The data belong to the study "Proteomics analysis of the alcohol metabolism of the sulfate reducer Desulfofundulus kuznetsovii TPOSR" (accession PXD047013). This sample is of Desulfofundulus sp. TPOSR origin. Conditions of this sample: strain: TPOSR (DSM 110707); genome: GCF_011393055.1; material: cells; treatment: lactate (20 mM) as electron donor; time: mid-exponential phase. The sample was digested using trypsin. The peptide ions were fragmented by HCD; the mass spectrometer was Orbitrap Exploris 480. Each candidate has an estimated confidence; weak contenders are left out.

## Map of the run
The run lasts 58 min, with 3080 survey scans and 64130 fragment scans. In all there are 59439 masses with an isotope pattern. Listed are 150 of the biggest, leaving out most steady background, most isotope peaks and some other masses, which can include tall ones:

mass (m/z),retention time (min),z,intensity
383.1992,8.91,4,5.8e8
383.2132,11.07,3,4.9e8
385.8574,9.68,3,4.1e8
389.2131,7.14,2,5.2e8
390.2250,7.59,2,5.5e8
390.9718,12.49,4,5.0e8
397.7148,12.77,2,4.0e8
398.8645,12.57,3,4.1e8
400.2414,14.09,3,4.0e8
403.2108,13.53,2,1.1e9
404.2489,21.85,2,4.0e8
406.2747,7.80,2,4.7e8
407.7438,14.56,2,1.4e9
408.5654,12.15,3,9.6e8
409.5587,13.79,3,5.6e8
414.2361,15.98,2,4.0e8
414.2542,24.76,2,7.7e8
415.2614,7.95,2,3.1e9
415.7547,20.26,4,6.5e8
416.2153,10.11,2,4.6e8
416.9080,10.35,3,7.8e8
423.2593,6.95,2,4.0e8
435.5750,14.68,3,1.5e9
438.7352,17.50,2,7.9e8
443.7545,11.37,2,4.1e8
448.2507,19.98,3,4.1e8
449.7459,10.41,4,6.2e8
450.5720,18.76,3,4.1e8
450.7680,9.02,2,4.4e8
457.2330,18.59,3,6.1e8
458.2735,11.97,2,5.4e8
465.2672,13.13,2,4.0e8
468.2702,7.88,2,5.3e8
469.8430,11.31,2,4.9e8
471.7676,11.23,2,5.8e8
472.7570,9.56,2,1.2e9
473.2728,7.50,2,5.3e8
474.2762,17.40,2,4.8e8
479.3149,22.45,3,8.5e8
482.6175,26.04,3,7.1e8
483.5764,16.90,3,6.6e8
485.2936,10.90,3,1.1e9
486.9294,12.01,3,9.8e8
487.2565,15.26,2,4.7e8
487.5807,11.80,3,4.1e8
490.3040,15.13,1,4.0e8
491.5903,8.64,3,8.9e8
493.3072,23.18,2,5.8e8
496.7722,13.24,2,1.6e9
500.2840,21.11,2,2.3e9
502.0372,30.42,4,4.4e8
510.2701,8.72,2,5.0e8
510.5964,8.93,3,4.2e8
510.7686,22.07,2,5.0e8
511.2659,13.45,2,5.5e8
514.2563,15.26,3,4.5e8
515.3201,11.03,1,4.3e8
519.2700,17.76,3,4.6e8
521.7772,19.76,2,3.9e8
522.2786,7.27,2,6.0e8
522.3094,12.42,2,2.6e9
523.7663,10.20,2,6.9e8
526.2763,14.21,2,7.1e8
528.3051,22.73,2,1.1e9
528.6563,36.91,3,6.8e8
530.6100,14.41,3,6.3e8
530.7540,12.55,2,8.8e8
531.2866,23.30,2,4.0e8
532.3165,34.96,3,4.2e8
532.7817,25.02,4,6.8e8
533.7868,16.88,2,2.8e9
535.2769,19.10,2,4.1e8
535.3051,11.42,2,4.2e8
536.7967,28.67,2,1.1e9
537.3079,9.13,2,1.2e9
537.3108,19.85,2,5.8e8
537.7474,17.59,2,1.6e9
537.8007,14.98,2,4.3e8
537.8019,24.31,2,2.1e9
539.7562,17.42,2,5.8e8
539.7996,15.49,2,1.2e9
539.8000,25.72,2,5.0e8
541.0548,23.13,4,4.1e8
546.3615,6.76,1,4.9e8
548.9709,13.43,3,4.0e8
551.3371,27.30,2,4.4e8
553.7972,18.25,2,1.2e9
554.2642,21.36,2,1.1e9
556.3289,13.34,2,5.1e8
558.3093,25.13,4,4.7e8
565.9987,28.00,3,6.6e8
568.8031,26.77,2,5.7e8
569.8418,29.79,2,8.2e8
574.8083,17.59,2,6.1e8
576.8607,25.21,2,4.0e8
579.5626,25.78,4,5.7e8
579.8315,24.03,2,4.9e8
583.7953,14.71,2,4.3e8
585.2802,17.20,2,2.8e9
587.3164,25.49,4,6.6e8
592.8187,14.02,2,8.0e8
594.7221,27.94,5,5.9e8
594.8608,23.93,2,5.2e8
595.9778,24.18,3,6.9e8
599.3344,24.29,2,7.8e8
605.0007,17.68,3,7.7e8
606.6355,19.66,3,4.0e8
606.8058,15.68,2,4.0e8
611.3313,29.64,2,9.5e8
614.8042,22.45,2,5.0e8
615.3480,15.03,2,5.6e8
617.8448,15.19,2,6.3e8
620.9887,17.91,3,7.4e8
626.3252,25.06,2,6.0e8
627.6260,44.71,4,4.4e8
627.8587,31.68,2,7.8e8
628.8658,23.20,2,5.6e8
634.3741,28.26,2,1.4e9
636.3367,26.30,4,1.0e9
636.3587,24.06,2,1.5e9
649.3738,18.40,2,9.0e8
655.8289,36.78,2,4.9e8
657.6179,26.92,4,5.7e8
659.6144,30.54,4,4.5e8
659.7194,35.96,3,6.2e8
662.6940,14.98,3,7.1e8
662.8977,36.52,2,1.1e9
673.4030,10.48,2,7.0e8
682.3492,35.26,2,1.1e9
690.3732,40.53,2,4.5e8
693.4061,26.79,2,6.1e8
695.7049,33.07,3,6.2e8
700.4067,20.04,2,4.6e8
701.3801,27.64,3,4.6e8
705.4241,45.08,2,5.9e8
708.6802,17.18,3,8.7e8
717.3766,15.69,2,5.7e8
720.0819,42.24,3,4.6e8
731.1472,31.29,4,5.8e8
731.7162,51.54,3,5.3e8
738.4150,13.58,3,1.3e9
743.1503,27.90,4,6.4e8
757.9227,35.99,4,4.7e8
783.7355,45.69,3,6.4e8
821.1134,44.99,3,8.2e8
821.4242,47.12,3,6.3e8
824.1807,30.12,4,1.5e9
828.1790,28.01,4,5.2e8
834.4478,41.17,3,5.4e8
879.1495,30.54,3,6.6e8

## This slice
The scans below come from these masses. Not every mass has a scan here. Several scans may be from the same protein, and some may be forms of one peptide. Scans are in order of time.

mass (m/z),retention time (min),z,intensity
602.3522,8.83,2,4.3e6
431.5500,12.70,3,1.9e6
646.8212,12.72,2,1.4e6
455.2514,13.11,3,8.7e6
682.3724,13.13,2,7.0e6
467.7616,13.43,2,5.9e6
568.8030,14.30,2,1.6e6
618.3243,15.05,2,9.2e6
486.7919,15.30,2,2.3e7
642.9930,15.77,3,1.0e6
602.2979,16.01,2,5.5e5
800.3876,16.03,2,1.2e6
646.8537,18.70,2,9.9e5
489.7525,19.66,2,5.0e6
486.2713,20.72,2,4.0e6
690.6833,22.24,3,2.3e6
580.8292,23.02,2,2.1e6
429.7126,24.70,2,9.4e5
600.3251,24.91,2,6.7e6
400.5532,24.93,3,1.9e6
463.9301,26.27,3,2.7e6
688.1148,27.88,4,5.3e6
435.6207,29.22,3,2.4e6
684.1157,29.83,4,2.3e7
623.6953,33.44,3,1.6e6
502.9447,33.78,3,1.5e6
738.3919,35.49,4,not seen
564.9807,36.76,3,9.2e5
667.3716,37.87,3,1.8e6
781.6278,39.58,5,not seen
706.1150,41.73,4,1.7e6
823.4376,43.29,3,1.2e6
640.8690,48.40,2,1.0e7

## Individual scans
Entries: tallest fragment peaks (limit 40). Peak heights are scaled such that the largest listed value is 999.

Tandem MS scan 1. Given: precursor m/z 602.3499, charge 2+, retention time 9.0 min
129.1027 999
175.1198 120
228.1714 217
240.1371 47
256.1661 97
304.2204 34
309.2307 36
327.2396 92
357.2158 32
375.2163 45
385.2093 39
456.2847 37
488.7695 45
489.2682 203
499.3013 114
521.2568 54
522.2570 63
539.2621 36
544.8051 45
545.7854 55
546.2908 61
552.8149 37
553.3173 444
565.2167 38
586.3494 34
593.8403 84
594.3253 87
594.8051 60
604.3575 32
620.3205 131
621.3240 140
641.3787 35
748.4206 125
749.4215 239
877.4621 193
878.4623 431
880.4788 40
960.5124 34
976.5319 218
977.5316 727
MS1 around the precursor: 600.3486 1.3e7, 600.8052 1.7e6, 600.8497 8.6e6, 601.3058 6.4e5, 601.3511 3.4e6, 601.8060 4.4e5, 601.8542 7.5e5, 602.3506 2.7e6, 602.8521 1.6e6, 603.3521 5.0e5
Matches: {"VKVEKVNTMR": "99%"}
Source protein: Large ribosomal subunit protein uL23 (rplW, A0A1M6G810, Desulfofundulus thermosubterraneus)
Assignments: y1 +R (175.12); y4 +NTM (521.26); y5 +V (620.32); y6 +K (748.42); y7 +E (877.46); y8 +V (976.53); y8 2+ (488.77); y9 2+ +K (552.81); b2 +VK (228.17); b3 +V (327.24); b4 +E (456.28); b3-H2O (309.23); p-NH3 2+ (593.84); KVE internal (357.22)

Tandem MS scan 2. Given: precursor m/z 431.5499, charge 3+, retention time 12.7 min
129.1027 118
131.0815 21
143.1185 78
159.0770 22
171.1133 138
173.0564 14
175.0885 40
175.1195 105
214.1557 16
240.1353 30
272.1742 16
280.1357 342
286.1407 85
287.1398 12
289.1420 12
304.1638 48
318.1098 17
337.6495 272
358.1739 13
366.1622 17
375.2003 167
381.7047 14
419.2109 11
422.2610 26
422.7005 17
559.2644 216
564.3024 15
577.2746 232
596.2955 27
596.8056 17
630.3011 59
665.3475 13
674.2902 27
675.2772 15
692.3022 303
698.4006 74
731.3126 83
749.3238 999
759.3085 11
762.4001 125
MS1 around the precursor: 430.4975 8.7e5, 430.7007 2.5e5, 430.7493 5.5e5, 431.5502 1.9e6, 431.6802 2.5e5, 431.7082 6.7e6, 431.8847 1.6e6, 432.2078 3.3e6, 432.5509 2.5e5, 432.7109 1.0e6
Matches: {"TGDEKPFVM[Oxidation]PR": "90%"}
Source protein: DNA ligase (ligA, A0A1M6IUE0, Desulfofundulus thermosubterraneus)
Assignments: y1 +R (175.12); y2 +P (272.17); y3 +M[Oxidation] (419.21); y5 +FV (665.35); y6 +P (762.40); y6 2+ (381.70); y10 2+ (596.30); b2 +TG (159.08); y6-CH4SO (698.40); y10-CH4SO 2+ (564.30); a2 (131.08)

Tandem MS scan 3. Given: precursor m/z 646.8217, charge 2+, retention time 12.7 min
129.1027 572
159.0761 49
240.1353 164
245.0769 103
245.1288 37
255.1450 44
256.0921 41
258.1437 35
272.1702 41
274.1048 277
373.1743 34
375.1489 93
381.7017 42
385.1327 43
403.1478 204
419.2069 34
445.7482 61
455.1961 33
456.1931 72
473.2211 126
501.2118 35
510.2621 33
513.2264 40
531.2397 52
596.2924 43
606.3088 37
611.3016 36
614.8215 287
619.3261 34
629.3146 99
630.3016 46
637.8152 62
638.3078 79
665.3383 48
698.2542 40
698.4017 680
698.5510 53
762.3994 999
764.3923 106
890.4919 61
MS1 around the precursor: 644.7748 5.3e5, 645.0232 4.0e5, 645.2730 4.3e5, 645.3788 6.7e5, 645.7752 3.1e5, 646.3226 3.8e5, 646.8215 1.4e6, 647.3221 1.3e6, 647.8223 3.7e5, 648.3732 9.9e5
The same neutral mass as scan 2, in a different charge state and at about the same time. The peaks in common include scan 2's b2, y2, y3, y5, y6, y6 2+ and y10 2+.
Matches: {"TGDEKPFVM[Oxidation]PR": "99%"}
Source protein: DNA ligase (ligA, A0A1M6IUE0, Desulfofundulus thermosubterraneus)
Assignments: y2 +PR (272.17); y3 +M[Oxidation] (419.21); y5 +FV (665.34); y6 +P (762.40); y6 2+ (381.70); y7 +K (890.49); y7 2+ (445.75); y8 2+ +E (510.26); y10 2+ +GD (596.29); b2 +TG (159.08); b3 +D (274.10); b4 +E (403.15); b5 +K (531.24); y2-NH3 (255.15); y6-CH4SO (698.40); b3-H2O (256.09); b4-H2O (385.13); b5-H2O (513.23); a4 (375.15); p-CH4SO 2+ (614.82); p-H2O 2+ (637.82); p-NH3 2+ (638.31); EK-H2O internal (240.14); DE internal (245.08); PF internal (245.13); EK internal (258.14); DEK internal (373.17)

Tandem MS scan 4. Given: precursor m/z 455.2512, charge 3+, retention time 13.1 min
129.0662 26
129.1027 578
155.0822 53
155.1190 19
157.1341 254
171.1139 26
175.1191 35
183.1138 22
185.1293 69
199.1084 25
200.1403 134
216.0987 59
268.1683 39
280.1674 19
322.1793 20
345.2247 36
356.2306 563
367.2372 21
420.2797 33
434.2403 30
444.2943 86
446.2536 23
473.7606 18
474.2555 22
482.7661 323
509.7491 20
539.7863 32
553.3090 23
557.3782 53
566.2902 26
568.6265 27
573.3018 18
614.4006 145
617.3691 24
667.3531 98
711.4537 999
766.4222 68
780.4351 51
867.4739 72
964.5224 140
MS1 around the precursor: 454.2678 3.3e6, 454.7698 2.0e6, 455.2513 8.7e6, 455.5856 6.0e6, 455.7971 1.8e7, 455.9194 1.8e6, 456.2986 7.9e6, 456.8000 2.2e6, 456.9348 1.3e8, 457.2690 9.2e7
Matches: {"AITNPTVNSYKR": "99%"}
Source protein: Glutamine synthetase (SAMN02745219_02635, A0A1M6JKN4, Desulfofundulus thermosubterraneus)
Assignments: y1 +R (175.12); y4 +SYK (553.31); y5 +N (667.35); y6 +V (766.42); y7 +T (867.47); y7 2+ (434.24); y8 +P (964.52); y8 2+ (482.77); y9 2+ +N (539.79); b2 +AI (185.13); y8-H2O 2+ (473.76); y8-NH3 2+ (474.26); b3-H2O (268.17); a2 (157.13)

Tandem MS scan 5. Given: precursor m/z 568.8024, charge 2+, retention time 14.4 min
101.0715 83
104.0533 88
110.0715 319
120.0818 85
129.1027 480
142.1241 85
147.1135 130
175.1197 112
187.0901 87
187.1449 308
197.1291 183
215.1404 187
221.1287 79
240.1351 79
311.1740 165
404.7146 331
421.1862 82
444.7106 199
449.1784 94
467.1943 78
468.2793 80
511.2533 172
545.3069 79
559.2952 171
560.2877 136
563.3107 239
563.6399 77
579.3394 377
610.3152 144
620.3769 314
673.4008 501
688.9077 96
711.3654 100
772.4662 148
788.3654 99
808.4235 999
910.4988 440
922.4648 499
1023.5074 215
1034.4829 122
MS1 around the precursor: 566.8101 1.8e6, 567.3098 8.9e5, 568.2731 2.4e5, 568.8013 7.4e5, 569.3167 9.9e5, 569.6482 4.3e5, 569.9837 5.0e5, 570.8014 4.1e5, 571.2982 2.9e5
Matches: {"ITNPTVNSYK": "99%"}
Source protein: Glutamine synthetase (SAMN02745219_02635, A0A1M6JKN4, Desulfofundulus thermosubterraneus)
Assignments: y1 +K (147.11); y4 +NSY (511.25); y5 +V (610.32); y6 +T (711.37); y7 +P (808.42); y7 2+ (404.71); y8 +N (922.46); y9 +T (1023.51); b2 +IT (215.14); y1-H2O (129.10); b2-H2O (197.13); b3-H2O (311.17); a2 (187.14); p-NH3 2+ (560.29)

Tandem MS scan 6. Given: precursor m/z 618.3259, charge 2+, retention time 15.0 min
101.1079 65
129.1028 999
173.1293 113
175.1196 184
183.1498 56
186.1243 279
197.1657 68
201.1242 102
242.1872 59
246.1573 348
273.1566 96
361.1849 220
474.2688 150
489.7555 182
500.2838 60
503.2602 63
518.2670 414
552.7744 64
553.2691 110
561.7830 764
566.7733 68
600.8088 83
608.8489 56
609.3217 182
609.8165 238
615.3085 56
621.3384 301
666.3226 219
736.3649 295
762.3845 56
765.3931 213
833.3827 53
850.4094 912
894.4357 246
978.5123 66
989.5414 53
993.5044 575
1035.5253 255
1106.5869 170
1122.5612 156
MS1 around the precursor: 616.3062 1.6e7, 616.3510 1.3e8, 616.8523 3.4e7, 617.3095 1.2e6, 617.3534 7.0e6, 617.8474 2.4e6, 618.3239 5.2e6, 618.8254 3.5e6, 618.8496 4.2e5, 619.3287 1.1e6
Matches: {"LSGKNDFIGER": "99%"}
Source protein: Glyoxylase, beta-lactamase superfamily II (SAMN02745219_03428, A0A1M6MG75, Desulfofundulus thermosubterraneus)
Assignments: y1 +R (175.12); y3 +GE (361.18); y4 +I (474.27); y5 +F (621.34); y6 +D (736.36); y7 +N (850.41); y8 +K (978.51); y8 2+ (489.76); y9 +G (1035.53); y9 2+ (518.27); y10 +S (1122.56); y10 2+ (561.78); b2 +LS (201.12); b5 +GKN (500.28); b6 +D (615.31); b7 +F (762.38); y7-NH3 (833.38); y10-H2O 2+ (552.77); y10-NH3 2+ (553.27); a2 (173.13); p-H2O 2+ (609.32); p-NH3 2+ (609.82); GK internal (186.12); SGK internal (273.16); K immonium (101.11)

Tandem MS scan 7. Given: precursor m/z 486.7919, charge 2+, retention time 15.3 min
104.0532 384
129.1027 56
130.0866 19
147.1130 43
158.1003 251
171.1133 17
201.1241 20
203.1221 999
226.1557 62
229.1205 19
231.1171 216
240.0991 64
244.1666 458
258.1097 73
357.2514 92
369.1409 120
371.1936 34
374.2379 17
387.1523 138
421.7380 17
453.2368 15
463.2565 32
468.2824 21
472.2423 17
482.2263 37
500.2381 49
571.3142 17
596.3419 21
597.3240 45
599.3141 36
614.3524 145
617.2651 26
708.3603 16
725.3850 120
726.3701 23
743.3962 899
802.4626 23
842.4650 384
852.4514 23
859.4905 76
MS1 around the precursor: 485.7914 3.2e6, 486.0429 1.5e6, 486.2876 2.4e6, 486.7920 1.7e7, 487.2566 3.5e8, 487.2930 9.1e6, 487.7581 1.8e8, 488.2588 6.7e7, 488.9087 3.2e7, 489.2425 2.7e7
Matches: {"IGDTVIVQK": "99%"}
Source protein: DNA ligase (ligA, A0A1M6IUE0, Desulfofundulus thermosubterraneus)
Assignments: y1 +K (147.11); y3 +VQ (374.24); y4 2+ +I (244.17); y7 +DTV (802.46); y8 +G (859.49); b2 +IG (171.11); y1-H2O (129.10); y1-NH3 (130.09); y8-NH3 (842.47); y8-NH3 2+ (421.74)
Probable second peptide in the scan: MVEQELPK, charge 2, m/z 487.25; its peaks: b2 (231.12); y3 (357.25); y5 (614.35); b5 (617.27); y6 (743.40)

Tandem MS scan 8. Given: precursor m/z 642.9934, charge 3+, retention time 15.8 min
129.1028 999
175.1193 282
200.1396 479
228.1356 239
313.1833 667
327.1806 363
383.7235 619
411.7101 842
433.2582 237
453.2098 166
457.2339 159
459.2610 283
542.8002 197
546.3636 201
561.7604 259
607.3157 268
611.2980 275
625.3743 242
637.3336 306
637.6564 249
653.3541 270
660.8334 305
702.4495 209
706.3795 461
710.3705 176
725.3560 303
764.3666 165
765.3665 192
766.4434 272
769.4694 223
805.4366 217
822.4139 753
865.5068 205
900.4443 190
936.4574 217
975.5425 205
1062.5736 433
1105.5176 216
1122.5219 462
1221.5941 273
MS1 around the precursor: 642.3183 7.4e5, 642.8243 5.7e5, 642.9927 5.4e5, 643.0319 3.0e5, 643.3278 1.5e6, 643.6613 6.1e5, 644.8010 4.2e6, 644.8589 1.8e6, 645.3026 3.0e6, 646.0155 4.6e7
Matches: {"KTDYVVVGENPGS[Formyl]KYDK": "30%"}
Source protein: DNA ligase (ligA, A0A1M6IUE0, Desulfofundulus thermosubterraneus), if the peptide is right
Assignments: y6 (725.36); y7 +P (822.41); y7 2+ (411.71); y8 +N (936.46); y10 +GE (1122.52); y10 2+ (561.76); y11 +V (1221.59); y11 2+ (611.30); y12 2+ +V (660.83); y13 2+ +V (710.37); b5 (607.32); b6 +V (706.38); y1-H2O (129.10)

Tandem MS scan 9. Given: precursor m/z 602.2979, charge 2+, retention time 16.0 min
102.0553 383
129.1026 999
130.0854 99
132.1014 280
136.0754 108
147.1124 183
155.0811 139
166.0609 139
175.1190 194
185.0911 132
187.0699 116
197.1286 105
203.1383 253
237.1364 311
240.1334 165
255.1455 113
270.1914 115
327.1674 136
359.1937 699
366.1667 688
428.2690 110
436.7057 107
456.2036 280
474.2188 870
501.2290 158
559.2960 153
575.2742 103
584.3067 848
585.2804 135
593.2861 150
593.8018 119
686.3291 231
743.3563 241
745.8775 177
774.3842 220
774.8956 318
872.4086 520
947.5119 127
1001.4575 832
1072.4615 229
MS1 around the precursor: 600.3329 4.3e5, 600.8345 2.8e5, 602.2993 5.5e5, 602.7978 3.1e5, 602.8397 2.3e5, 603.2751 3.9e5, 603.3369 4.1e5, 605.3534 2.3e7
Matches: {"IRTGEEGEEAL": "99%"}
Source protein: Nitrogen regulatory protein P-II family (SAMN02745219_02193, A0A1M6I2D4, Desulfofundulus thermosubterraneus)
Assignments: y1 +L (132.10); y2 +A (203.14); b2 +IR (270.19); b8 (872.41); b8 2+ (436.71); b9 +E (1001.46); b9 2+ (501.23); p-H2O 2+ (593.29); E immonium (102.06)

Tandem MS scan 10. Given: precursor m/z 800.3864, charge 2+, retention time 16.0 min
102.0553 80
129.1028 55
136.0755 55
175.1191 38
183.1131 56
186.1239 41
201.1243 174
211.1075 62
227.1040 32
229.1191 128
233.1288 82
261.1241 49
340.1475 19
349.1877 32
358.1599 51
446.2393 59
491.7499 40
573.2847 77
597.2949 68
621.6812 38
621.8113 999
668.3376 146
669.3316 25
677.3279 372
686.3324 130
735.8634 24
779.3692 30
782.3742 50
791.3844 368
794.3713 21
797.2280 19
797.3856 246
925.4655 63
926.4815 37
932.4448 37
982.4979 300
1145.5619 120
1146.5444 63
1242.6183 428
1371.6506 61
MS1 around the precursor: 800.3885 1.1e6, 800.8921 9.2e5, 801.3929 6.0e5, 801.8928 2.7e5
Matches: {"EVEPYGKEASAYTR": "99%"}
Source protein: Micrococcal nuclease (SAMN02745219_01789, A0A1M6GQK2, Desulfofundulus thermosubterraneus)
Assignments: y1 +R (175.12); y5 (597.29); y6 +A (668.34); y7 +E (797.39); y8 +K (925.47); y9 +G (982.50); y9 2+ (491.75); y10 +Y (1145.56); y10 2+ (573.28); y11 +P (1242.62); y11 2+ (621.81); y12 +E (1371.65); y12 2+ (686.33); y13 2+ +V (735.86); b2 +EV (229.12); b3 +E (358.16); b8 (932.44); y7-H2O (779.37); y12-H2O 2+ (677.33); b2-H2O (211.11); b3-H2O (340.15); a1 (102.06); a2 (201.12); p-H2O 2+ (791.38); GK internal (186.12); EP internal (227.10); PY-CO internal (233.13); PY internal (261.12); YGK internal (349.19); PYGK internal (446.24); Y immonium (136.08)

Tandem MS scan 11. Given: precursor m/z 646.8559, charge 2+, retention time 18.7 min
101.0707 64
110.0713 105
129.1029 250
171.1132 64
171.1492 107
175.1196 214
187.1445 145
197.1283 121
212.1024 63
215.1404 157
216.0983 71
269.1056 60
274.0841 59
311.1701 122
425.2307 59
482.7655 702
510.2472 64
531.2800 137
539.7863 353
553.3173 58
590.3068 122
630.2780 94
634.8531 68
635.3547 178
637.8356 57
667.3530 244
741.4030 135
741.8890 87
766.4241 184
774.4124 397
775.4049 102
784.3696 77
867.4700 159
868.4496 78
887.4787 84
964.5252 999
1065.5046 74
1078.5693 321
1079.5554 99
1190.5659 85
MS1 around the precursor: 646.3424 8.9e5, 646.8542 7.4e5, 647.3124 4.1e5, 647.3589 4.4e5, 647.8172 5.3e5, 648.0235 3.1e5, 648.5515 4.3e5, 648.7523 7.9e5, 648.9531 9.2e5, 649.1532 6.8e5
Against scan 4, this peptide measures about 71.03 Da lighter. The peaks in common include that scan's y1, y4, y5, y6, y7, y8, y8 2+ and y9 2+.
Matches: {"ITNPTVNSYKR": "99%"}
Source protein: Glutamine synthetase (SAMN02745219_02635, A0A1M6JKN4, Desulfofundulus thermosubterraneus)
Assignments: y1 +R (175.12); y4 +SYK (553.32); y5 +N (667.35); y6 +V (766.42); y7 +T (867.47); y8 +P (964.53); y8 2+ (482.77); y9 +N (1078.57); y9 2+ (539.79); y10 2+ +T (590.31); b2 +IT (215.14); y7-H2O 2+ (425.23); y9-NH3 2+ (531.28); b2-H2O (197.13); b3-H2O (311.17); a2 (187.14); NP internal (212.10); TN internal (216.10)

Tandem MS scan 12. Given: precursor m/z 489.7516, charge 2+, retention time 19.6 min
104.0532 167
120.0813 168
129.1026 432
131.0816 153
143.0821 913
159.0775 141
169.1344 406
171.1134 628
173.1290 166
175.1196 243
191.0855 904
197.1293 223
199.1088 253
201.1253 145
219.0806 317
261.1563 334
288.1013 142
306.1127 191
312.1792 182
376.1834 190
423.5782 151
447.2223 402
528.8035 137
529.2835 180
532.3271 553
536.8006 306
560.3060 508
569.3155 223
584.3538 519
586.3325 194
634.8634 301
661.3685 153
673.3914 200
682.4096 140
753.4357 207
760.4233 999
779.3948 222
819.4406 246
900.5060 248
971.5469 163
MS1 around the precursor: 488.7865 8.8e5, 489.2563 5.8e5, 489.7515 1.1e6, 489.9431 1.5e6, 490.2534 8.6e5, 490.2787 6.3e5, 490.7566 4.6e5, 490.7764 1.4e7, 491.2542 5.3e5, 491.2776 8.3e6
Matches: {"SMSLLADNK": "99%"}
Source protein: Large ribosomal subunit protein uL23 (rplW, A0A1M6G810, Desulfofundulus thermosubterraneus)
Assignments: y2 +NK (261.16); y3 +D (376.18); y4 +A (447.22); y5 +L (560.31); y6 +L (673.39); y7 +S (760.42); b2 +SM (219.08); b3 +S (306.11); y1-H2O (129.10); b3-H2O (288.10); a2 (191.09); M immonium (104.05)

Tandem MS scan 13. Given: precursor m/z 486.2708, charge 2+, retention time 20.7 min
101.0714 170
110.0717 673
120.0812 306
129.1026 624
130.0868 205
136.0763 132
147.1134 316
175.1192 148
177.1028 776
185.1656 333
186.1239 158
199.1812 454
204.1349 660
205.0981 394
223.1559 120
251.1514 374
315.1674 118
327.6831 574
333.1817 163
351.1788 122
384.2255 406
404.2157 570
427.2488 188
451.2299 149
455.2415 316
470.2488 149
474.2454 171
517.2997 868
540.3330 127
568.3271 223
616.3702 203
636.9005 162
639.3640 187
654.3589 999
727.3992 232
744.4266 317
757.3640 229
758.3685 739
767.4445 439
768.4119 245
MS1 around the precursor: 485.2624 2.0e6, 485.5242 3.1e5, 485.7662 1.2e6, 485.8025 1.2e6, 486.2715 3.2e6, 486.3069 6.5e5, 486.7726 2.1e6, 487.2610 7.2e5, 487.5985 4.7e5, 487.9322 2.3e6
Matches: {"GFLHLAEGK": "99%"}
Source protein: Cobalt/nickel transport protein (SAMN02745219_01963, A0A1M6HAG5, Desulfofundulus thermosubterraneus)
Assignments: y1 +K (147.11); y2 +G (204.13); y3 +E (333.18); y4 +A (404.22); y5 +L (517.30); y6 +H (654.36); y6 2+ (327.68); y7 +L (767.44); y7 2+ (384.23); b2 +GF (205.10); b4 +LH (455.24); b5 +L (568.33); b6 +A (639.36); b7 +E (768.41); y1-H2O (129.10); y1-NH3 (130.09); y2-H2O (186.12); y3-H2O (315.17); a2 (177.10); a4 (427.25); a5 (540.33); LH-CO internal (223.16); LH internal (251.15); HLAE internal (451.23); H immonium (110.07); F immonium (120.08)

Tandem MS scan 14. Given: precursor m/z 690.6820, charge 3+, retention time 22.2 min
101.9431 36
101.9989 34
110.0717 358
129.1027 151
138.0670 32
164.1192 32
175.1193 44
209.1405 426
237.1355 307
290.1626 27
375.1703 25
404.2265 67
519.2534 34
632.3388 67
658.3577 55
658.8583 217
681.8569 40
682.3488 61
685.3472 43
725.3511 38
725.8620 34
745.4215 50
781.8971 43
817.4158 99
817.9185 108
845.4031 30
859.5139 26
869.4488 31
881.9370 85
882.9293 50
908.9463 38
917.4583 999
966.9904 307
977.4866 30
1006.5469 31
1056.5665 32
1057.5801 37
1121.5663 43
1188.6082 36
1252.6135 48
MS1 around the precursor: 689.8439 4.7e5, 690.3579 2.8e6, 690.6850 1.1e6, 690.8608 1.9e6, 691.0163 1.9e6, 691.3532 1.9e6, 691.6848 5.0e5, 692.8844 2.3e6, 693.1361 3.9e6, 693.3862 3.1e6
Matches: {"HVAEALGYRVEWNQQNR": "99%"}
Source protein: N-acetylmuramoyl-L-alanine amidase (SAMN02745219_02472, A0A1M6J073, Desulfofundulus thermosubterraneus)
Assignments: y1 +R (175.12); y6 (845.40); y11 2+ (725.35); y12 2+ +L (781.90); y13 2+ +A (817.42); y14 2+ +E (881.94); y15 2+ +A (917.46); y16 2+ +V (966.99); b2 +HV (237.14); y15-NH3 2+ (908.95); b3-H2O (290.16); b15-NH3 2+ (882.93); a2 (209.14); H immonium (110.07); y13 2+ M+1 (817.92)

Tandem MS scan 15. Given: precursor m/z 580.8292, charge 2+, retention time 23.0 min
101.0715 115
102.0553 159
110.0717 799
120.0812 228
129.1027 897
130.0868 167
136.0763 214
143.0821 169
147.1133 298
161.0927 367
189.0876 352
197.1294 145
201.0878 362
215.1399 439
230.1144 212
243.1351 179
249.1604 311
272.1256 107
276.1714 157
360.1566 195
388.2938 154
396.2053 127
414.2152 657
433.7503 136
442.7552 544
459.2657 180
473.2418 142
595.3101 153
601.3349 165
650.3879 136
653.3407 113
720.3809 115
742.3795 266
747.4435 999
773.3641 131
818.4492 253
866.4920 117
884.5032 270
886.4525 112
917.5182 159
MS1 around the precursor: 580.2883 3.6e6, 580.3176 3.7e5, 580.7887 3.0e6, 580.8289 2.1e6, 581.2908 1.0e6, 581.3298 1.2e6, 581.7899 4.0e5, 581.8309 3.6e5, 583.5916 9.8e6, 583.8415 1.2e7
Matches: {"YIHPFDLKK": "99%"}
Source protein: Glyoxylase, beta-lactamase superfamily II (SAMN02745219_03428, A0A1M6MG75, Desulfofundulus thermosubterraneus)
Assignments: y1 +K (147.11); y3 +LK (388.29); y5 +FD (650.39); y6 +P (747.44); y7 +H (884.50); y7 2+ (442.76); b3 +YIH (414.22); b6 +PFD (773.36); b7 +L (886.45); y1-H2O (129.10); y1-NH3 (130.09); y7-H2O (866.49); y7-H2O 2+ (433.75); b3-H2O (396.21); a2 (249.16); PFD internal (360.16); PFDL internal (473.24); PFDLK internal (601.33); H immonium (110.07); F immonium (120.08); Y immonium (136.08)

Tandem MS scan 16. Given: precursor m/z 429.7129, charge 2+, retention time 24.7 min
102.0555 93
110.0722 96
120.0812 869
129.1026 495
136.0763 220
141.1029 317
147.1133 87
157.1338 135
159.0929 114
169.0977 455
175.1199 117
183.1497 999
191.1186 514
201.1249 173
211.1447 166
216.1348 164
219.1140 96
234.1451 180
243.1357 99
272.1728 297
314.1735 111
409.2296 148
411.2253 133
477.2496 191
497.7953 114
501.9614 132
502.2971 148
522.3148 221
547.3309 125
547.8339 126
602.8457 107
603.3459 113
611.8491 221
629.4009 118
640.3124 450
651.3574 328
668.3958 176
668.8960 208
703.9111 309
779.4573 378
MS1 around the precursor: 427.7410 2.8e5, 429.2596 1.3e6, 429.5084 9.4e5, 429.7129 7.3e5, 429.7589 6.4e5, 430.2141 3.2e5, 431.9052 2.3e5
Matches: {"AFYGWSK": "95%"}
Source protein: Iron-containing alcohol dehydrogenase (GFC01_10190, A0A6N7IR89, Desulfofundulus thermobenzoicus)
Assignments: y1 +K (147.11); y2 +S (234.15); y4 +GW (477.25); y5 +Y (640.31); b2 +AF (219.11); y1-H2O (129.10); y2-H2O (216.13); a2 (191.12); F immonium (120.08); Y immonium (136.08); W immonium (159.09)

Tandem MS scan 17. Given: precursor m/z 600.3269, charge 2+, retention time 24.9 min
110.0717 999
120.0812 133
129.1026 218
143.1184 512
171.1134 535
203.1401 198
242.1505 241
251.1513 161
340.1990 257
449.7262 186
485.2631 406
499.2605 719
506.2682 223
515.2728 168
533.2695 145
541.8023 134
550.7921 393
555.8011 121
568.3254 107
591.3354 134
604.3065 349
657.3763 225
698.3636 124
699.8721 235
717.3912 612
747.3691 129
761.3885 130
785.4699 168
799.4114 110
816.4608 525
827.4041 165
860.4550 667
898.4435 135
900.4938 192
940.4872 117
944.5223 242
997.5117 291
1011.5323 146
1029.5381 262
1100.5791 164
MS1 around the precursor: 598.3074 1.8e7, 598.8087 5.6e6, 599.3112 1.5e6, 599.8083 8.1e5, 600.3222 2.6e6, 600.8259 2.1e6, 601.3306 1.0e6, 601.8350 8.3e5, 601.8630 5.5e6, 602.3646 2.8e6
Matches: {"VAEDKGFLHLA": "99%"}
Source protein: Cobalt/nickel transport protein (SAMN02745219_01963, A0A1M6HAG5, Desulfofundulus thermosubterraneus)
Assignments: y2 +LA (203.14); y3 +H (340.20); y6 +GFL (657.38); y7 +K (785.47); y8 +D (900.49); y9 +E (1029.54); y9 2+ (515.27); y10 +A (1100.58); y10 2+ (550.79); b2 +VA (171.11); b7 (747.37); b8 +L (860.46); b9 +H (997.51); b9 2+ (499.26); b10 2+ +L (555.80); y9-H2O (1011.53); y9-H2O 2+ (506.27); a2 (143.12); LH internal (251.15); H immonium (110.07); F immonium (120.08)

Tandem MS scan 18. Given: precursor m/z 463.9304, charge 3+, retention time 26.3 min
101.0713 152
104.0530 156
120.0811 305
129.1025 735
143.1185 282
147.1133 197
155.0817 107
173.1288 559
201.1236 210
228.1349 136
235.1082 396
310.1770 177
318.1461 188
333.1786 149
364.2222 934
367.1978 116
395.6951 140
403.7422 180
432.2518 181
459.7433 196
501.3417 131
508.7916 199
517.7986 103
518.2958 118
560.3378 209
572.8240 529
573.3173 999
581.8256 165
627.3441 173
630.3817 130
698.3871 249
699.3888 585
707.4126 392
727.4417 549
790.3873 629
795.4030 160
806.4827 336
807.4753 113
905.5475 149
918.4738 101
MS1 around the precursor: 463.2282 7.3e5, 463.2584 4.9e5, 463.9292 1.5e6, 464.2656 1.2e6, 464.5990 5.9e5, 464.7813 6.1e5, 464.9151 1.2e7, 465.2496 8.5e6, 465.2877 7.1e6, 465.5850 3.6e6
Matches: {"GGIQEVVFKVGEK": "99%"}
Source protein: N-acetylmuramoyl-L-alanine amidase (SAMN02745219_02472, A0A1M6J073, Desulfofundulus thermosubterraneus)
Assignments: y1 +K (147.11); y3 +GE (333.18); y4 +V (432.25); y5 +K (560.34); y6 +F (707.41); y7 +V (806.48); y7 2+ (403.74); y8 +V (905.55); y9 2+ +E (517.80); y10 2+ +Q (581.83); b3 +GGI (228.13); y1-H2O (129.10); y9-H2O 2+ (508.79); y10-H2O 2+ (572.82); y10-NH3 2+ (573.32); Q immonium (101.07); F immonium (120.08); y9 2+ M+1 (518.30)

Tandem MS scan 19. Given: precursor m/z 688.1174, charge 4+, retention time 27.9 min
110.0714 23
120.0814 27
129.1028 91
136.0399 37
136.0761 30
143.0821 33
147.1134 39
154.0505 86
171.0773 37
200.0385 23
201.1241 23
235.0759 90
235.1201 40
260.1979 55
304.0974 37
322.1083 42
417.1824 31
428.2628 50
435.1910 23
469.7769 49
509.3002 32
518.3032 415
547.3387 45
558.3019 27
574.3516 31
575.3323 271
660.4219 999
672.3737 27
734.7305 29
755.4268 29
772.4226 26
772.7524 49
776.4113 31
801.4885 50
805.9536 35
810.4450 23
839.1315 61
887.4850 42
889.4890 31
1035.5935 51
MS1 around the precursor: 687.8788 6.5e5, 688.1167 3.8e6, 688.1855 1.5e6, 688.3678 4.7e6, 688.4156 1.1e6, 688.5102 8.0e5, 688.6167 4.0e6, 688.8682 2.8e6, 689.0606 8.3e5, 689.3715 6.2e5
Matches: {"SM[Oxidation]SLLADNKYTFIVDPHANKVEIK": "99%"}
Source protein: Large ribosomal subunit protein uL23 (rplW, A0A1M6G810, Desulfofundulus thermosubterraneus)
Assignments: y1 +K (147.11); y2 +I (260.20); y7 (801.49); y8 2+ +H (469.78); y9 +P (1035.59); y9 2+ (518.30); y13 2+ (755.43); y14 2+ +T (805.95); y15 2+ +Y (887.49); y19 3+ (734.73); y20 3+ +L (772.42); y22 3+ +SL (839.13); b2 +SM[Oxidation] (235.08); b3 +S (322.11); b4 +L (435.19); y1-H2O (129.10); y9-H2O 2+ (509.30); b2-CH4SO (171.08); b3-H2O (304.10); b4-H2O (417.18); H immonium (110.07); F immonium (120.08); Y immonium (136.08); y20 3+ M+1 (772.75)

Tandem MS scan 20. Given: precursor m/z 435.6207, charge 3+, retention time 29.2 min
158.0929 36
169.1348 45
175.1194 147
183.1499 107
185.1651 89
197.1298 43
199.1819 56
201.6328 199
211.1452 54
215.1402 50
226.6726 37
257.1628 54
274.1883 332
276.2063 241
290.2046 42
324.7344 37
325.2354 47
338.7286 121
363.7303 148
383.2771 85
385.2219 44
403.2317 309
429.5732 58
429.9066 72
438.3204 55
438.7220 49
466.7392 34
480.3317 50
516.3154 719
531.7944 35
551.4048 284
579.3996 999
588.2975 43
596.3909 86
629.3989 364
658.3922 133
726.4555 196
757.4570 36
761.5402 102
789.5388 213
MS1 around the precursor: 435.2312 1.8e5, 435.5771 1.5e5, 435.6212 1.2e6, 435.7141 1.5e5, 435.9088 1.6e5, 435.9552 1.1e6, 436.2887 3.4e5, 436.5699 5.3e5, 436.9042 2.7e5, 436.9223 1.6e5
Matches: {"LLRPVPLLEVR": "99%"}
Source protein: DNA ligase (ligA, A0A1M6IUE0, Desulfofundulus thermosubterraneus)
Assignments: y1 +R (175.12); y2 +V (274.19); y3 +E (403.23); y4 +L (516.32); y5 +L (629.40); y6 +P (726.46); y6 2+ (363.73); y10 2+ (596.39); b3 +LLR (383.28); b4 +P (480.33); b5 +V (579.40); b5 2+ (290.20); b6 2+ +P (338.73); b7 +L (789.54); y1-NH3 (158.09); y2-NH3 (257.16); y3-H2O (385.22); a2 (199.18); a5 (551.40); a7 (761.54); PV-CO internal (169.13); PL-CO internal (183.15); PV internal (197.13); PL internal (211.15)

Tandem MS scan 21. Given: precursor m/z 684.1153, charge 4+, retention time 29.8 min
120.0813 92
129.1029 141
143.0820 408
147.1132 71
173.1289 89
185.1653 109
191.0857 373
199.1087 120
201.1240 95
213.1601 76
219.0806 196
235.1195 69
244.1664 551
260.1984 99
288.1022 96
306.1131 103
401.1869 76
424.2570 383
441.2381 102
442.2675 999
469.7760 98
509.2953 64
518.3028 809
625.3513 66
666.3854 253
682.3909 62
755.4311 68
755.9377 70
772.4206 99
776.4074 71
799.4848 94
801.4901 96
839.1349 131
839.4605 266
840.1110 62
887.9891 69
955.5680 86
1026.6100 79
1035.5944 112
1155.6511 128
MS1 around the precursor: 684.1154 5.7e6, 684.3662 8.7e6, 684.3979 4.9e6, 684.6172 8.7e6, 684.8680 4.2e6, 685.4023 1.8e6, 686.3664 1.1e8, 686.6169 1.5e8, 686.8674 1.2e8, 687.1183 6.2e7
Against scan 19, the neutral mass is about 16.01 Da lighter. The peaks in common include that scan's y1, y2, y7, y8 2+, y9, y9 2+, y13 2+ and y20 3+.
Matches: {"SMSLLADNKYTFIVDPHANKVEIK": "90%"}
Source protein: Large ribosomal subunit protein uL23 (rplW, A0A1M6G810, Desulfofundulus thermosubterraneus)
Assignments: y1 +K (147.11); y2 +I (260.20); y7 (801.49); y8 2+ +H (469.78); y9 +P (1035.59); y9 2+ (518.30); y11 2+ +VD (625.35); y13 2+ +FI (755.43); y20 3+ (772.42); b2 +SM (219.08); b3 +S (306.11); y1-H2O (129.10); y9-H2O 2+ (509.30); b3-H2O (288.10); b4-H2O (401.19); a2 (191.09); F immonium (120.08); y13 2+ M+1 (755.94)
Probable second peptide in the scan: VIEAGVNLQVIGR, charge 2, m/z 684.40; its peaks: b2 (213.16); y7 (799.48); y9 (955.57); y10 (1026.61); y11 (1155.65)

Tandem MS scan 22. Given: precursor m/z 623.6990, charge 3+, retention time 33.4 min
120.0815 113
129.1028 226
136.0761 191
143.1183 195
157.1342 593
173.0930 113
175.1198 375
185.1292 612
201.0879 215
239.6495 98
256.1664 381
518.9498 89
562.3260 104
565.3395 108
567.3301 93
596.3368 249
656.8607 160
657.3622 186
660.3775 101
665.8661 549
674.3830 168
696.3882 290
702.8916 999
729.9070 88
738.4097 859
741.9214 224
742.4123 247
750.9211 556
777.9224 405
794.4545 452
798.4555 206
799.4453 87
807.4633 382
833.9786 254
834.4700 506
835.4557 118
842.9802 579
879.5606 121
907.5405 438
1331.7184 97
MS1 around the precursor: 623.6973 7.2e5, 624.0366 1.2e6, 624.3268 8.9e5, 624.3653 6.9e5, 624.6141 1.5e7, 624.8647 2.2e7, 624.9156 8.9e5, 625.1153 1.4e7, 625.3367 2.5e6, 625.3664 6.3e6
Matches: unassigned

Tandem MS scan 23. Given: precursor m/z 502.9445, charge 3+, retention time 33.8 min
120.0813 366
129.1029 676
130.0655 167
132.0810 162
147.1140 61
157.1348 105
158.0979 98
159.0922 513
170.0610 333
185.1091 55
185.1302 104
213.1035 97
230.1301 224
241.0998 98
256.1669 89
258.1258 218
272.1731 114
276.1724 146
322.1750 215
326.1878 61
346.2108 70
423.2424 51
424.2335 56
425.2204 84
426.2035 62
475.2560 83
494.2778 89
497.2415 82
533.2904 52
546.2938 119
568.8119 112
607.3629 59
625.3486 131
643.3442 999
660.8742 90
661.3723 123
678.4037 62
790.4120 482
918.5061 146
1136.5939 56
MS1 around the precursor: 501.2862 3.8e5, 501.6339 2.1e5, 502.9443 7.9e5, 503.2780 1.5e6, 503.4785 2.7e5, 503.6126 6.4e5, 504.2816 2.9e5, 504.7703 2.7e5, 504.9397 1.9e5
Matches: {"WAIAFKFPAEQAK": "99%"}
Source protein: DNA ligase (ligA, A0A1M6IUE0, Desulfofundulus thermosubterraneus)
Assignments: y1 +K (147.11); y3 +QA (346.21); y4 +E (475.26); y5 +A (546.29); y6 +P (643.34); y6 2+ (322.18); y7 +F (790.41); y8 +K (918.51); y9 2+ +F (533.29); y10 2+ +A (568.81); y11 2+ +I (625.35); y12 2+ +A (660.87); b2 +WA (258.13); y1-H2O (129.10); b4-H2O (424.23); a2 (230.13); AI-CO internal (157.13); AI internal (185.13); AIA internal (256.17); FK internal (276.17); FKF internal (423.24); PAEQ internal (426.20); AFKF internal (494.28); PAEQA internal (497.24); F immonium (120.08); W immonium (159.09); y12 2+ M+1 (661.37)

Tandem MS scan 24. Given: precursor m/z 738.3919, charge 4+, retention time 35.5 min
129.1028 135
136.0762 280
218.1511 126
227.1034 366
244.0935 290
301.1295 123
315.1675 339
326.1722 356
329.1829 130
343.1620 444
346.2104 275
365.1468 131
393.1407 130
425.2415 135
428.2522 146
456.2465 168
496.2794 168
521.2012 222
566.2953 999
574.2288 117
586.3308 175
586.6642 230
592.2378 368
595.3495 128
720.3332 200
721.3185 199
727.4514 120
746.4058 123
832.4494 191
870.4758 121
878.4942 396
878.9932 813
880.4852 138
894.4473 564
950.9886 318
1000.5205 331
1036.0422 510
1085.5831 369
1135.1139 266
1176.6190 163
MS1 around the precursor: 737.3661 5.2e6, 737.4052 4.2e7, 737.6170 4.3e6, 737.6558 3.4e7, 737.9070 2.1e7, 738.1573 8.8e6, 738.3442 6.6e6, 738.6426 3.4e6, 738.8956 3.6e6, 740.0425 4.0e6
Matches: {"AGDVIPEVVAVIPEERTGDEKPFVMPR": "90%"}
Source protein: DNA ligase (ligA, A0A1M6IUE0, Desulfofundulus thermosubterraneus)
Assignments: y6 (746.41); y15 2+ (894.45); y16 2+ +I (950.99); y17 2+ +V (1000.52); y18 2+ +A (1036.04); y19 2+ +V (1085.58); y20 2+ +V (1135.11); y22 3+ +PE (832.45); b3 +AGD (244.09); b4 +V (343.16); b5 +I (456.25); b9 (880.49); a4 (315.17); a5 (428.25); PEV internal (326.17); DVIP internal (425.24); PEVVA internal (496.28); PEVVAV internal (595.35)

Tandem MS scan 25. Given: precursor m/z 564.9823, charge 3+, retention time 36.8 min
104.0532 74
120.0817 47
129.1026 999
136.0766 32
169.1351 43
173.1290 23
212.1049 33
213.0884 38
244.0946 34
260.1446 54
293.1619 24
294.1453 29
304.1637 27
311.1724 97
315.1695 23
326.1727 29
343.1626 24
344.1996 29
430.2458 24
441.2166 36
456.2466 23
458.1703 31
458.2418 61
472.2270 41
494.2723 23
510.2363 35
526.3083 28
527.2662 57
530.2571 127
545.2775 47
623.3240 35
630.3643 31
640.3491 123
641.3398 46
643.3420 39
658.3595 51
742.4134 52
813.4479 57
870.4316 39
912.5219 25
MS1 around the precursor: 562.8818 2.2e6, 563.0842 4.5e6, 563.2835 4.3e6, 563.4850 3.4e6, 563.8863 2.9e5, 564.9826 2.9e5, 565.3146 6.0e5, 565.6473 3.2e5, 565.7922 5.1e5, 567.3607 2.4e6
Compared with scan 24, this peptide measures about 1257.61 Da lighter. Shared peaks include scan 24's b3, b4 and b5.
Matches: {"AGDVIPEVVAVIPEER": "99%"}
Source protein: DNA ligase (ligA, A0A1M6IUE0, Desulfofundulus thermosubterraneus)
Assignments: y2 +ER (304.16); y4 +PE (530.26); y5 +I (643.34); y6 +V (742.41); y7 +A (813.45); y8 +V (912.52); b3 +AGD (244.09); b4 +V (343.16); b5 +I (456.25); a4 (315.17)

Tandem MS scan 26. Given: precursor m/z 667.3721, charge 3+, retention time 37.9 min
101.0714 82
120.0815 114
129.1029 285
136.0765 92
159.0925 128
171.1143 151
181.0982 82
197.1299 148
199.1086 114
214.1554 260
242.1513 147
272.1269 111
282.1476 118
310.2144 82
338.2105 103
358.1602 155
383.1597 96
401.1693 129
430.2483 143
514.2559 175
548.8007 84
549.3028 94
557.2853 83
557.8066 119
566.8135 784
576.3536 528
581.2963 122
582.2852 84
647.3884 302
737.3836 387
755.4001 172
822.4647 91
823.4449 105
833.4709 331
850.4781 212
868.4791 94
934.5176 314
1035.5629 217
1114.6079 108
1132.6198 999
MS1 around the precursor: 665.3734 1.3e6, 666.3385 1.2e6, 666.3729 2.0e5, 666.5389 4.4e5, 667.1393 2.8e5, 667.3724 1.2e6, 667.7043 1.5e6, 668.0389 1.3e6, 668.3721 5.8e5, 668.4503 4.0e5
Matches: {"QLLEDVGLPTTWAPFGKK": "99%"}
Source protein: a variant or close relative of Iron-containing alcohol dehydrogenase (GFC01_10190, A0A6N7IR89, Desulfofundulus thermobenzoicus)
Assignments: y5 (576.35); y6 +A (647.39); y7 +W (833.47); y8 +T (934.52); y9 +T (1035.56); y10 +P (1132.62); y10 2+ (566.81); y15 2+ (823.44); b2 +QL (242.15); b7 (755.40); b8 +L (868.48); y1-H2O (129.10); y10-H2O (1114.61); y10-H2O 2+ (557.81); b3-NH3 (338.21); b5-H2O (581.30); b5-NH3 (582.29); b7-H2O (737.38); b8-H2O (850.48); a1 (101.07); a2 (214.16); GL internal (171.11); PT-H2O internal (181.10); PT internal (199.11); DVG internal (272.13); LED internal (358.16); EDVG internal (401.17); PFGK internal (430.25); F immonium (120.08); W immonium (159.09)

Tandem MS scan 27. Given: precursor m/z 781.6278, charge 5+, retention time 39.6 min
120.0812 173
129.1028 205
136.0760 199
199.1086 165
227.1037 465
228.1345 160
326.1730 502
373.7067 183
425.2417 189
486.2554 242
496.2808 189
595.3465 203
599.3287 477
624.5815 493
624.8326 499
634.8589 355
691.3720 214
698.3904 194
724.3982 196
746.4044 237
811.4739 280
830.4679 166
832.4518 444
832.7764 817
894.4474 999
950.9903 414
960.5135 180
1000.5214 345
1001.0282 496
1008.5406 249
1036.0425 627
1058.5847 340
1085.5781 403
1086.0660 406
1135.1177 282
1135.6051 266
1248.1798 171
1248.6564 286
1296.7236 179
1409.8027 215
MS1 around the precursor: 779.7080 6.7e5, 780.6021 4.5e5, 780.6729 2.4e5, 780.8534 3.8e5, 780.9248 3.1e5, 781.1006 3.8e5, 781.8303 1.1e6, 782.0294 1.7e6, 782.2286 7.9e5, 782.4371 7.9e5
Relative to scan 24, the neutral mass is about 953.56 Da heavier. The peaks in common include scan 24's y6, y15 2+, y16 2+, y17 2+, y18 2+, y19 2+, y20 2+ and y22 3+. Moved by the same mass: scan 24's b4 to 1296.72 (b13 here), b5 to 1409.80 (b14 here).
Matches: {"IGDTVIVQKAGDVIPEVVAVIPEERTGDEKPFVMPR": "90%"}
Source protein: DNA ligase (ligA, A0A1M6IUE0, Desulfofundulus thermosubterraneus)
Assignments: y6 (746.40); y6 2+ (373.71); y15 2+ (894.45); y16 2+ +I (950.99); y17 2+ +V (1000.52); y18 2+ +A (1036.04); y19 2+ +V (1085.58); y20 2+ +V (1135.12); y22 3+ +PE (832.45); y26 3+ (960.51); b5 (486.26); b12 2+ (599.33); b13 +V (1296.72); b14 +I (1409.80); PE-CO internal (199.11); PE internal (227.10); VQ internal (228.13); PEV internal (326.17); DVIP internal (425.24); PEVVA internal (496.28); PEVVAV internal (595.35); F immonium (120.08); y17 2+ M+1 (1001.03)

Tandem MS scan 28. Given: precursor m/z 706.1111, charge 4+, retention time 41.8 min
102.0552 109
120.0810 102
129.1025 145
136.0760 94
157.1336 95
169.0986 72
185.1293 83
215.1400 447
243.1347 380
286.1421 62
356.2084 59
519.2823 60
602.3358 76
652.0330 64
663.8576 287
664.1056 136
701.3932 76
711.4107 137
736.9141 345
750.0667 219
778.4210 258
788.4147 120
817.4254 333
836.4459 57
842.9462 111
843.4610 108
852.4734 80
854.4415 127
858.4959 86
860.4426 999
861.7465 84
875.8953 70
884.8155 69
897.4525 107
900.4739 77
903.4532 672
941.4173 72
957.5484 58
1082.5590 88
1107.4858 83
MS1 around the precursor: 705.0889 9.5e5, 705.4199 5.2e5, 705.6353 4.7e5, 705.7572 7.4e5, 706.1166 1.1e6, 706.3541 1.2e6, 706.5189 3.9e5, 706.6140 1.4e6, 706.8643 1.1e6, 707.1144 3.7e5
Matches: {"IEESDMYLRPDPATFVVFPWRPR": "99%"}
Source protein: Glutamine synthetase (SAMN02745219_02635, A0A1M6JKN4, Desulfofundulus thermosubterraneus)
Assignments: y5 (711.41); y5 2+ (356.21); y7 +VF (957.55); y9 2+ +FV (602.34); y12 2+ +PAT (736.91); y14 2+ +PD (842.95); y16 3+ +LR (652.03); y18 3+ +MY (750.07); y19 3+ +D (788.41); y20 3+ +S (817.43); y21 3+ +E (860.44); y22 3+ +E (903.45); b2 +IE (243.13); a2 (215.14); PA internal (169.10); E immonium (102.06); F immonium (120.08); Y immonium (136.08)

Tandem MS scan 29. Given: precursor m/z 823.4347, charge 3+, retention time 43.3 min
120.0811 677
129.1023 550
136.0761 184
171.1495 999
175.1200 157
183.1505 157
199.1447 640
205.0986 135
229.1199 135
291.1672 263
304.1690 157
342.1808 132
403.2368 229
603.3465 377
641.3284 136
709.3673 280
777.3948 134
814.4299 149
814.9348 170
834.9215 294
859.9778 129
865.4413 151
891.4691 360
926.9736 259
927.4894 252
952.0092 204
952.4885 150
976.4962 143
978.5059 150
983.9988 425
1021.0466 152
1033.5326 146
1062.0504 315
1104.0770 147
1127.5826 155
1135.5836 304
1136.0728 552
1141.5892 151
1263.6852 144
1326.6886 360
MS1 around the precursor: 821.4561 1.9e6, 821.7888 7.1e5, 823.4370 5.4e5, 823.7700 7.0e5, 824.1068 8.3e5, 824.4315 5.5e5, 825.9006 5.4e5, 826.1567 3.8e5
Matches: no confident match

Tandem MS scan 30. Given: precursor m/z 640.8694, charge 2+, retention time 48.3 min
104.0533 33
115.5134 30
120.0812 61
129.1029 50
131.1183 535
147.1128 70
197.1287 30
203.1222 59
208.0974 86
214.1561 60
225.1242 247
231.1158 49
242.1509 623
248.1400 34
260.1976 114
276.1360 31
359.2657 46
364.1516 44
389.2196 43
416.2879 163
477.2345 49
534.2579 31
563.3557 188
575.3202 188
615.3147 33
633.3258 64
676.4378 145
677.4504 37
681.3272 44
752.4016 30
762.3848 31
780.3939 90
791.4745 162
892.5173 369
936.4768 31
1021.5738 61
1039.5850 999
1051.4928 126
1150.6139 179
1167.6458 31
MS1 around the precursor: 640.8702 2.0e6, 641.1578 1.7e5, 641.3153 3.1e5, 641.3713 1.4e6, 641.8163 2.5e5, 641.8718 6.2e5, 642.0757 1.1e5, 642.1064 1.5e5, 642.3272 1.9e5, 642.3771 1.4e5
Matches: {"LQFTDIFGVLK": "99%"}
Source protein: Glutamine synthetase (SAMN02745219_02635, A0A1M6JKN4, Desulfofundulus thermosubterraneus)
Assignments: y1 +K (147.11); y2 +L (260.20); y3 +V (359.27); y4 +G (416.29); y5 +F (563.36); y6 +I (676.44); y7 +D (791.47); y8 +T (892.52); y9 +F (1039.59); y10 +Q (1167.65); b2 +LQ (242.15); b3 +F (389.22); y1-H2O (129.10); y9-H2O (1021.57); y10-NH3 (1150.61); y10-H2O 2+ (575.32); b2-NH3 (225.12); a2 (214.16); QF-CO internal (248.14); QF internal (276.14); FTD internal (364.15); FTDI internal (477.23); F immonium (120.08)

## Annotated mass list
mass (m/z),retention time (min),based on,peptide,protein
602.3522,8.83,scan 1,VKVEKVNTMR,rplW
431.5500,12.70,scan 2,TGDEKPFVM[Oxidation]PR,ligA
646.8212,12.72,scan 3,TGDEKPFVM[Oxidation]PR,ligA
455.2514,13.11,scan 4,AITNPTVNSYKR,Glutamine synthetase (A0A1M6JKN4)
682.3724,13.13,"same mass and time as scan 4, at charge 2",AITNPTVNSYKR,Glutamine synthetase (A0A1M6JKN4)
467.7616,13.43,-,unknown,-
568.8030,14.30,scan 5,ITNPTVNSYK,Glutamine synthetase (A0A1M6JKN4)
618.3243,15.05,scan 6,LSGKNDFIGER,"Glyoxylase, beta-lactamase superfamily II (A0A1M6MG75)"
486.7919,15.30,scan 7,IGDTVIVQK,ligA
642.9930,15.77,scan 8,KTDYVVVGENPGS[Formyl]KYDK (only a guess),"ligA, if the peptide is right"
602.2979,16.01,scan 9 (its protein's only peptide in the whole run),IRTGEEGEEAL,Nitrogen regulatory protein P-II family (A0A1M6I2D4) (rests on one peptide)
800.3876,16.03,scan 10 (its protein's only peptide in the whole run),EVEPYGKEASAYTR,Micrococcal nuclease (A0A1M6GQK2) (rests on one peptide)
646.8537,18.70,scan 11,ITNPTVNSYKR,Glutamine synthetase (A0A1M6JKN4)
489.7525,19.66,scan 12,SMSLLADNK,rplW
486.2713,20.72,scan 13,GFLHLAEGK,Cobalt/nickel transport protein (A0A1M6HAG5)
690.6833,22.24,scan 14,HVAEALGYRVEWNQQNR,N-acetylmuramoyl-L-alanine amidase (A0A1M6J073)
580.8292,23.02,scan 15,YIHPFDLKK,"Glyoxylase, beta-lactamase superfamily II (A0A1M6MG75)"
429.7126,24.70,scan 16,AFYGWSK,Iron-containing alcohol dehydrogenase (A0A6N7IR89)
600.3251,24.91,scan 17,VAEDKGFLHLA,Cobalt/nickel transport protein (A0A1M6HAG5)
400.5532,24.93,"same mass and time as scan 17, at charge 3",VAEDKGFLHLA,Cobalt/nickel transport protein (A0A1M6HAG5)
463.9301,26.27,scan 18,GGIQEVVFKVGEK,N-acetylmuramoyl-L-alanine amidase (A0A1M6J073)
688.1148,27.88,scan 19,SM[Oxidation]SLLADNKYTFIVDPHANKVEIK,rplW
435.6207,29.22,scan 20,LLRPVPLLEVR,ligA
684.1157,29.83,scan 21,SMSLLADNKYTFIVDPHANKVEIK,rplW
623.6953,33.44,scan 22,unknown,-
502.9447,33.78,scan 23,WAIAFKFPAEQAK,ligA
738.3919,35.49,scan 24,AGDVIPEVVAVIPEERTGDEKPFVMPR,ligA
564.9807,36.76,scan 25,AGDVIPEVVAVIPEER,ligA
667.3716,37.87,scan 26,QLLEDVGLPTTWAPFGKK,a variant or close relative of Iron-containing alcohol dehydrogenase (A0A6N7IR89)
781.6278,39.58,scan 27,IGDTVIVQKAGDVIPEVVAVIPEERTGDEKPFVMPR,ligA
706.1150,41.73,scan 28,IEESDMYLRPDPATFVVFPWRPR,Glutamine synthetase (A0A1M6JKN4)
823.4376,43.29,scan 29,unknown,-
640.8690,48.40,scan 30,LQFTDIFGVLK,Glutamine synthetase (A0A1M6JKN4)

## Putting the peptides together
- Scans 1, 12, 19 and 21: 3 peptides of Large ribosomal subunit protein uL23 (rplW, A0A1M6G810, Desulfofundulus thermosubterraneus). These scans cover residues 17-40 and 49-58 of its 95 residues.
- Scans 2, 3, 7, 20, 23, 24, 25 and 27: 7 peptides of DNA ligase (ligA, A0A1M6IUE0, Desulfofundulus thermosubterraneus). These scans cover residues 162-172, 309-321 and 371-406 of its 668 residues. Scan 8 may belong here too.
- Scans 4, 5, 11, 28 and 30: 5 peptides of Glutamine synthetase (SAMN02745219_02635, A0A1M6JKN4, Desulfofundulus thermosubterraneus). These scans cover residues 23-33, 63-85 and 286-297 of its 443 residues.
- Scans 6 and 15: 2 peptides of Glyoxylase, beta-lactamase superfamily II (SAMN02745219_03428, A0A1M6MG75, Desulfofundulus thermosubterraneus). These scans cover residues 86-105 of its 316 residues.
- Scans 13 and 17: 2 peptides of Cobalt/nickel transport protein (SAMN02745219_01963, A0A1M6HAG5, Desulfofundulus thermosubterraneus). These scans cover residues 34-47 of its 103 residues.
- Scans 14 and 18: 2 peptides of N-acetylmuramoyl-L-alanine amidase (SAMN02745219_02472, A0A1M6J073, Desulfofundulus thermosubterraneus). These scans cover residues 34-46 and 139-155 of its 602 residues.
- Scans 16 and 26: 2 peptides of Iron-containing alcohol dehydrogenase (GFC01_10190, A0A6N7IR89, Desulfofundulus thermobenzoicus) or of its close relatives.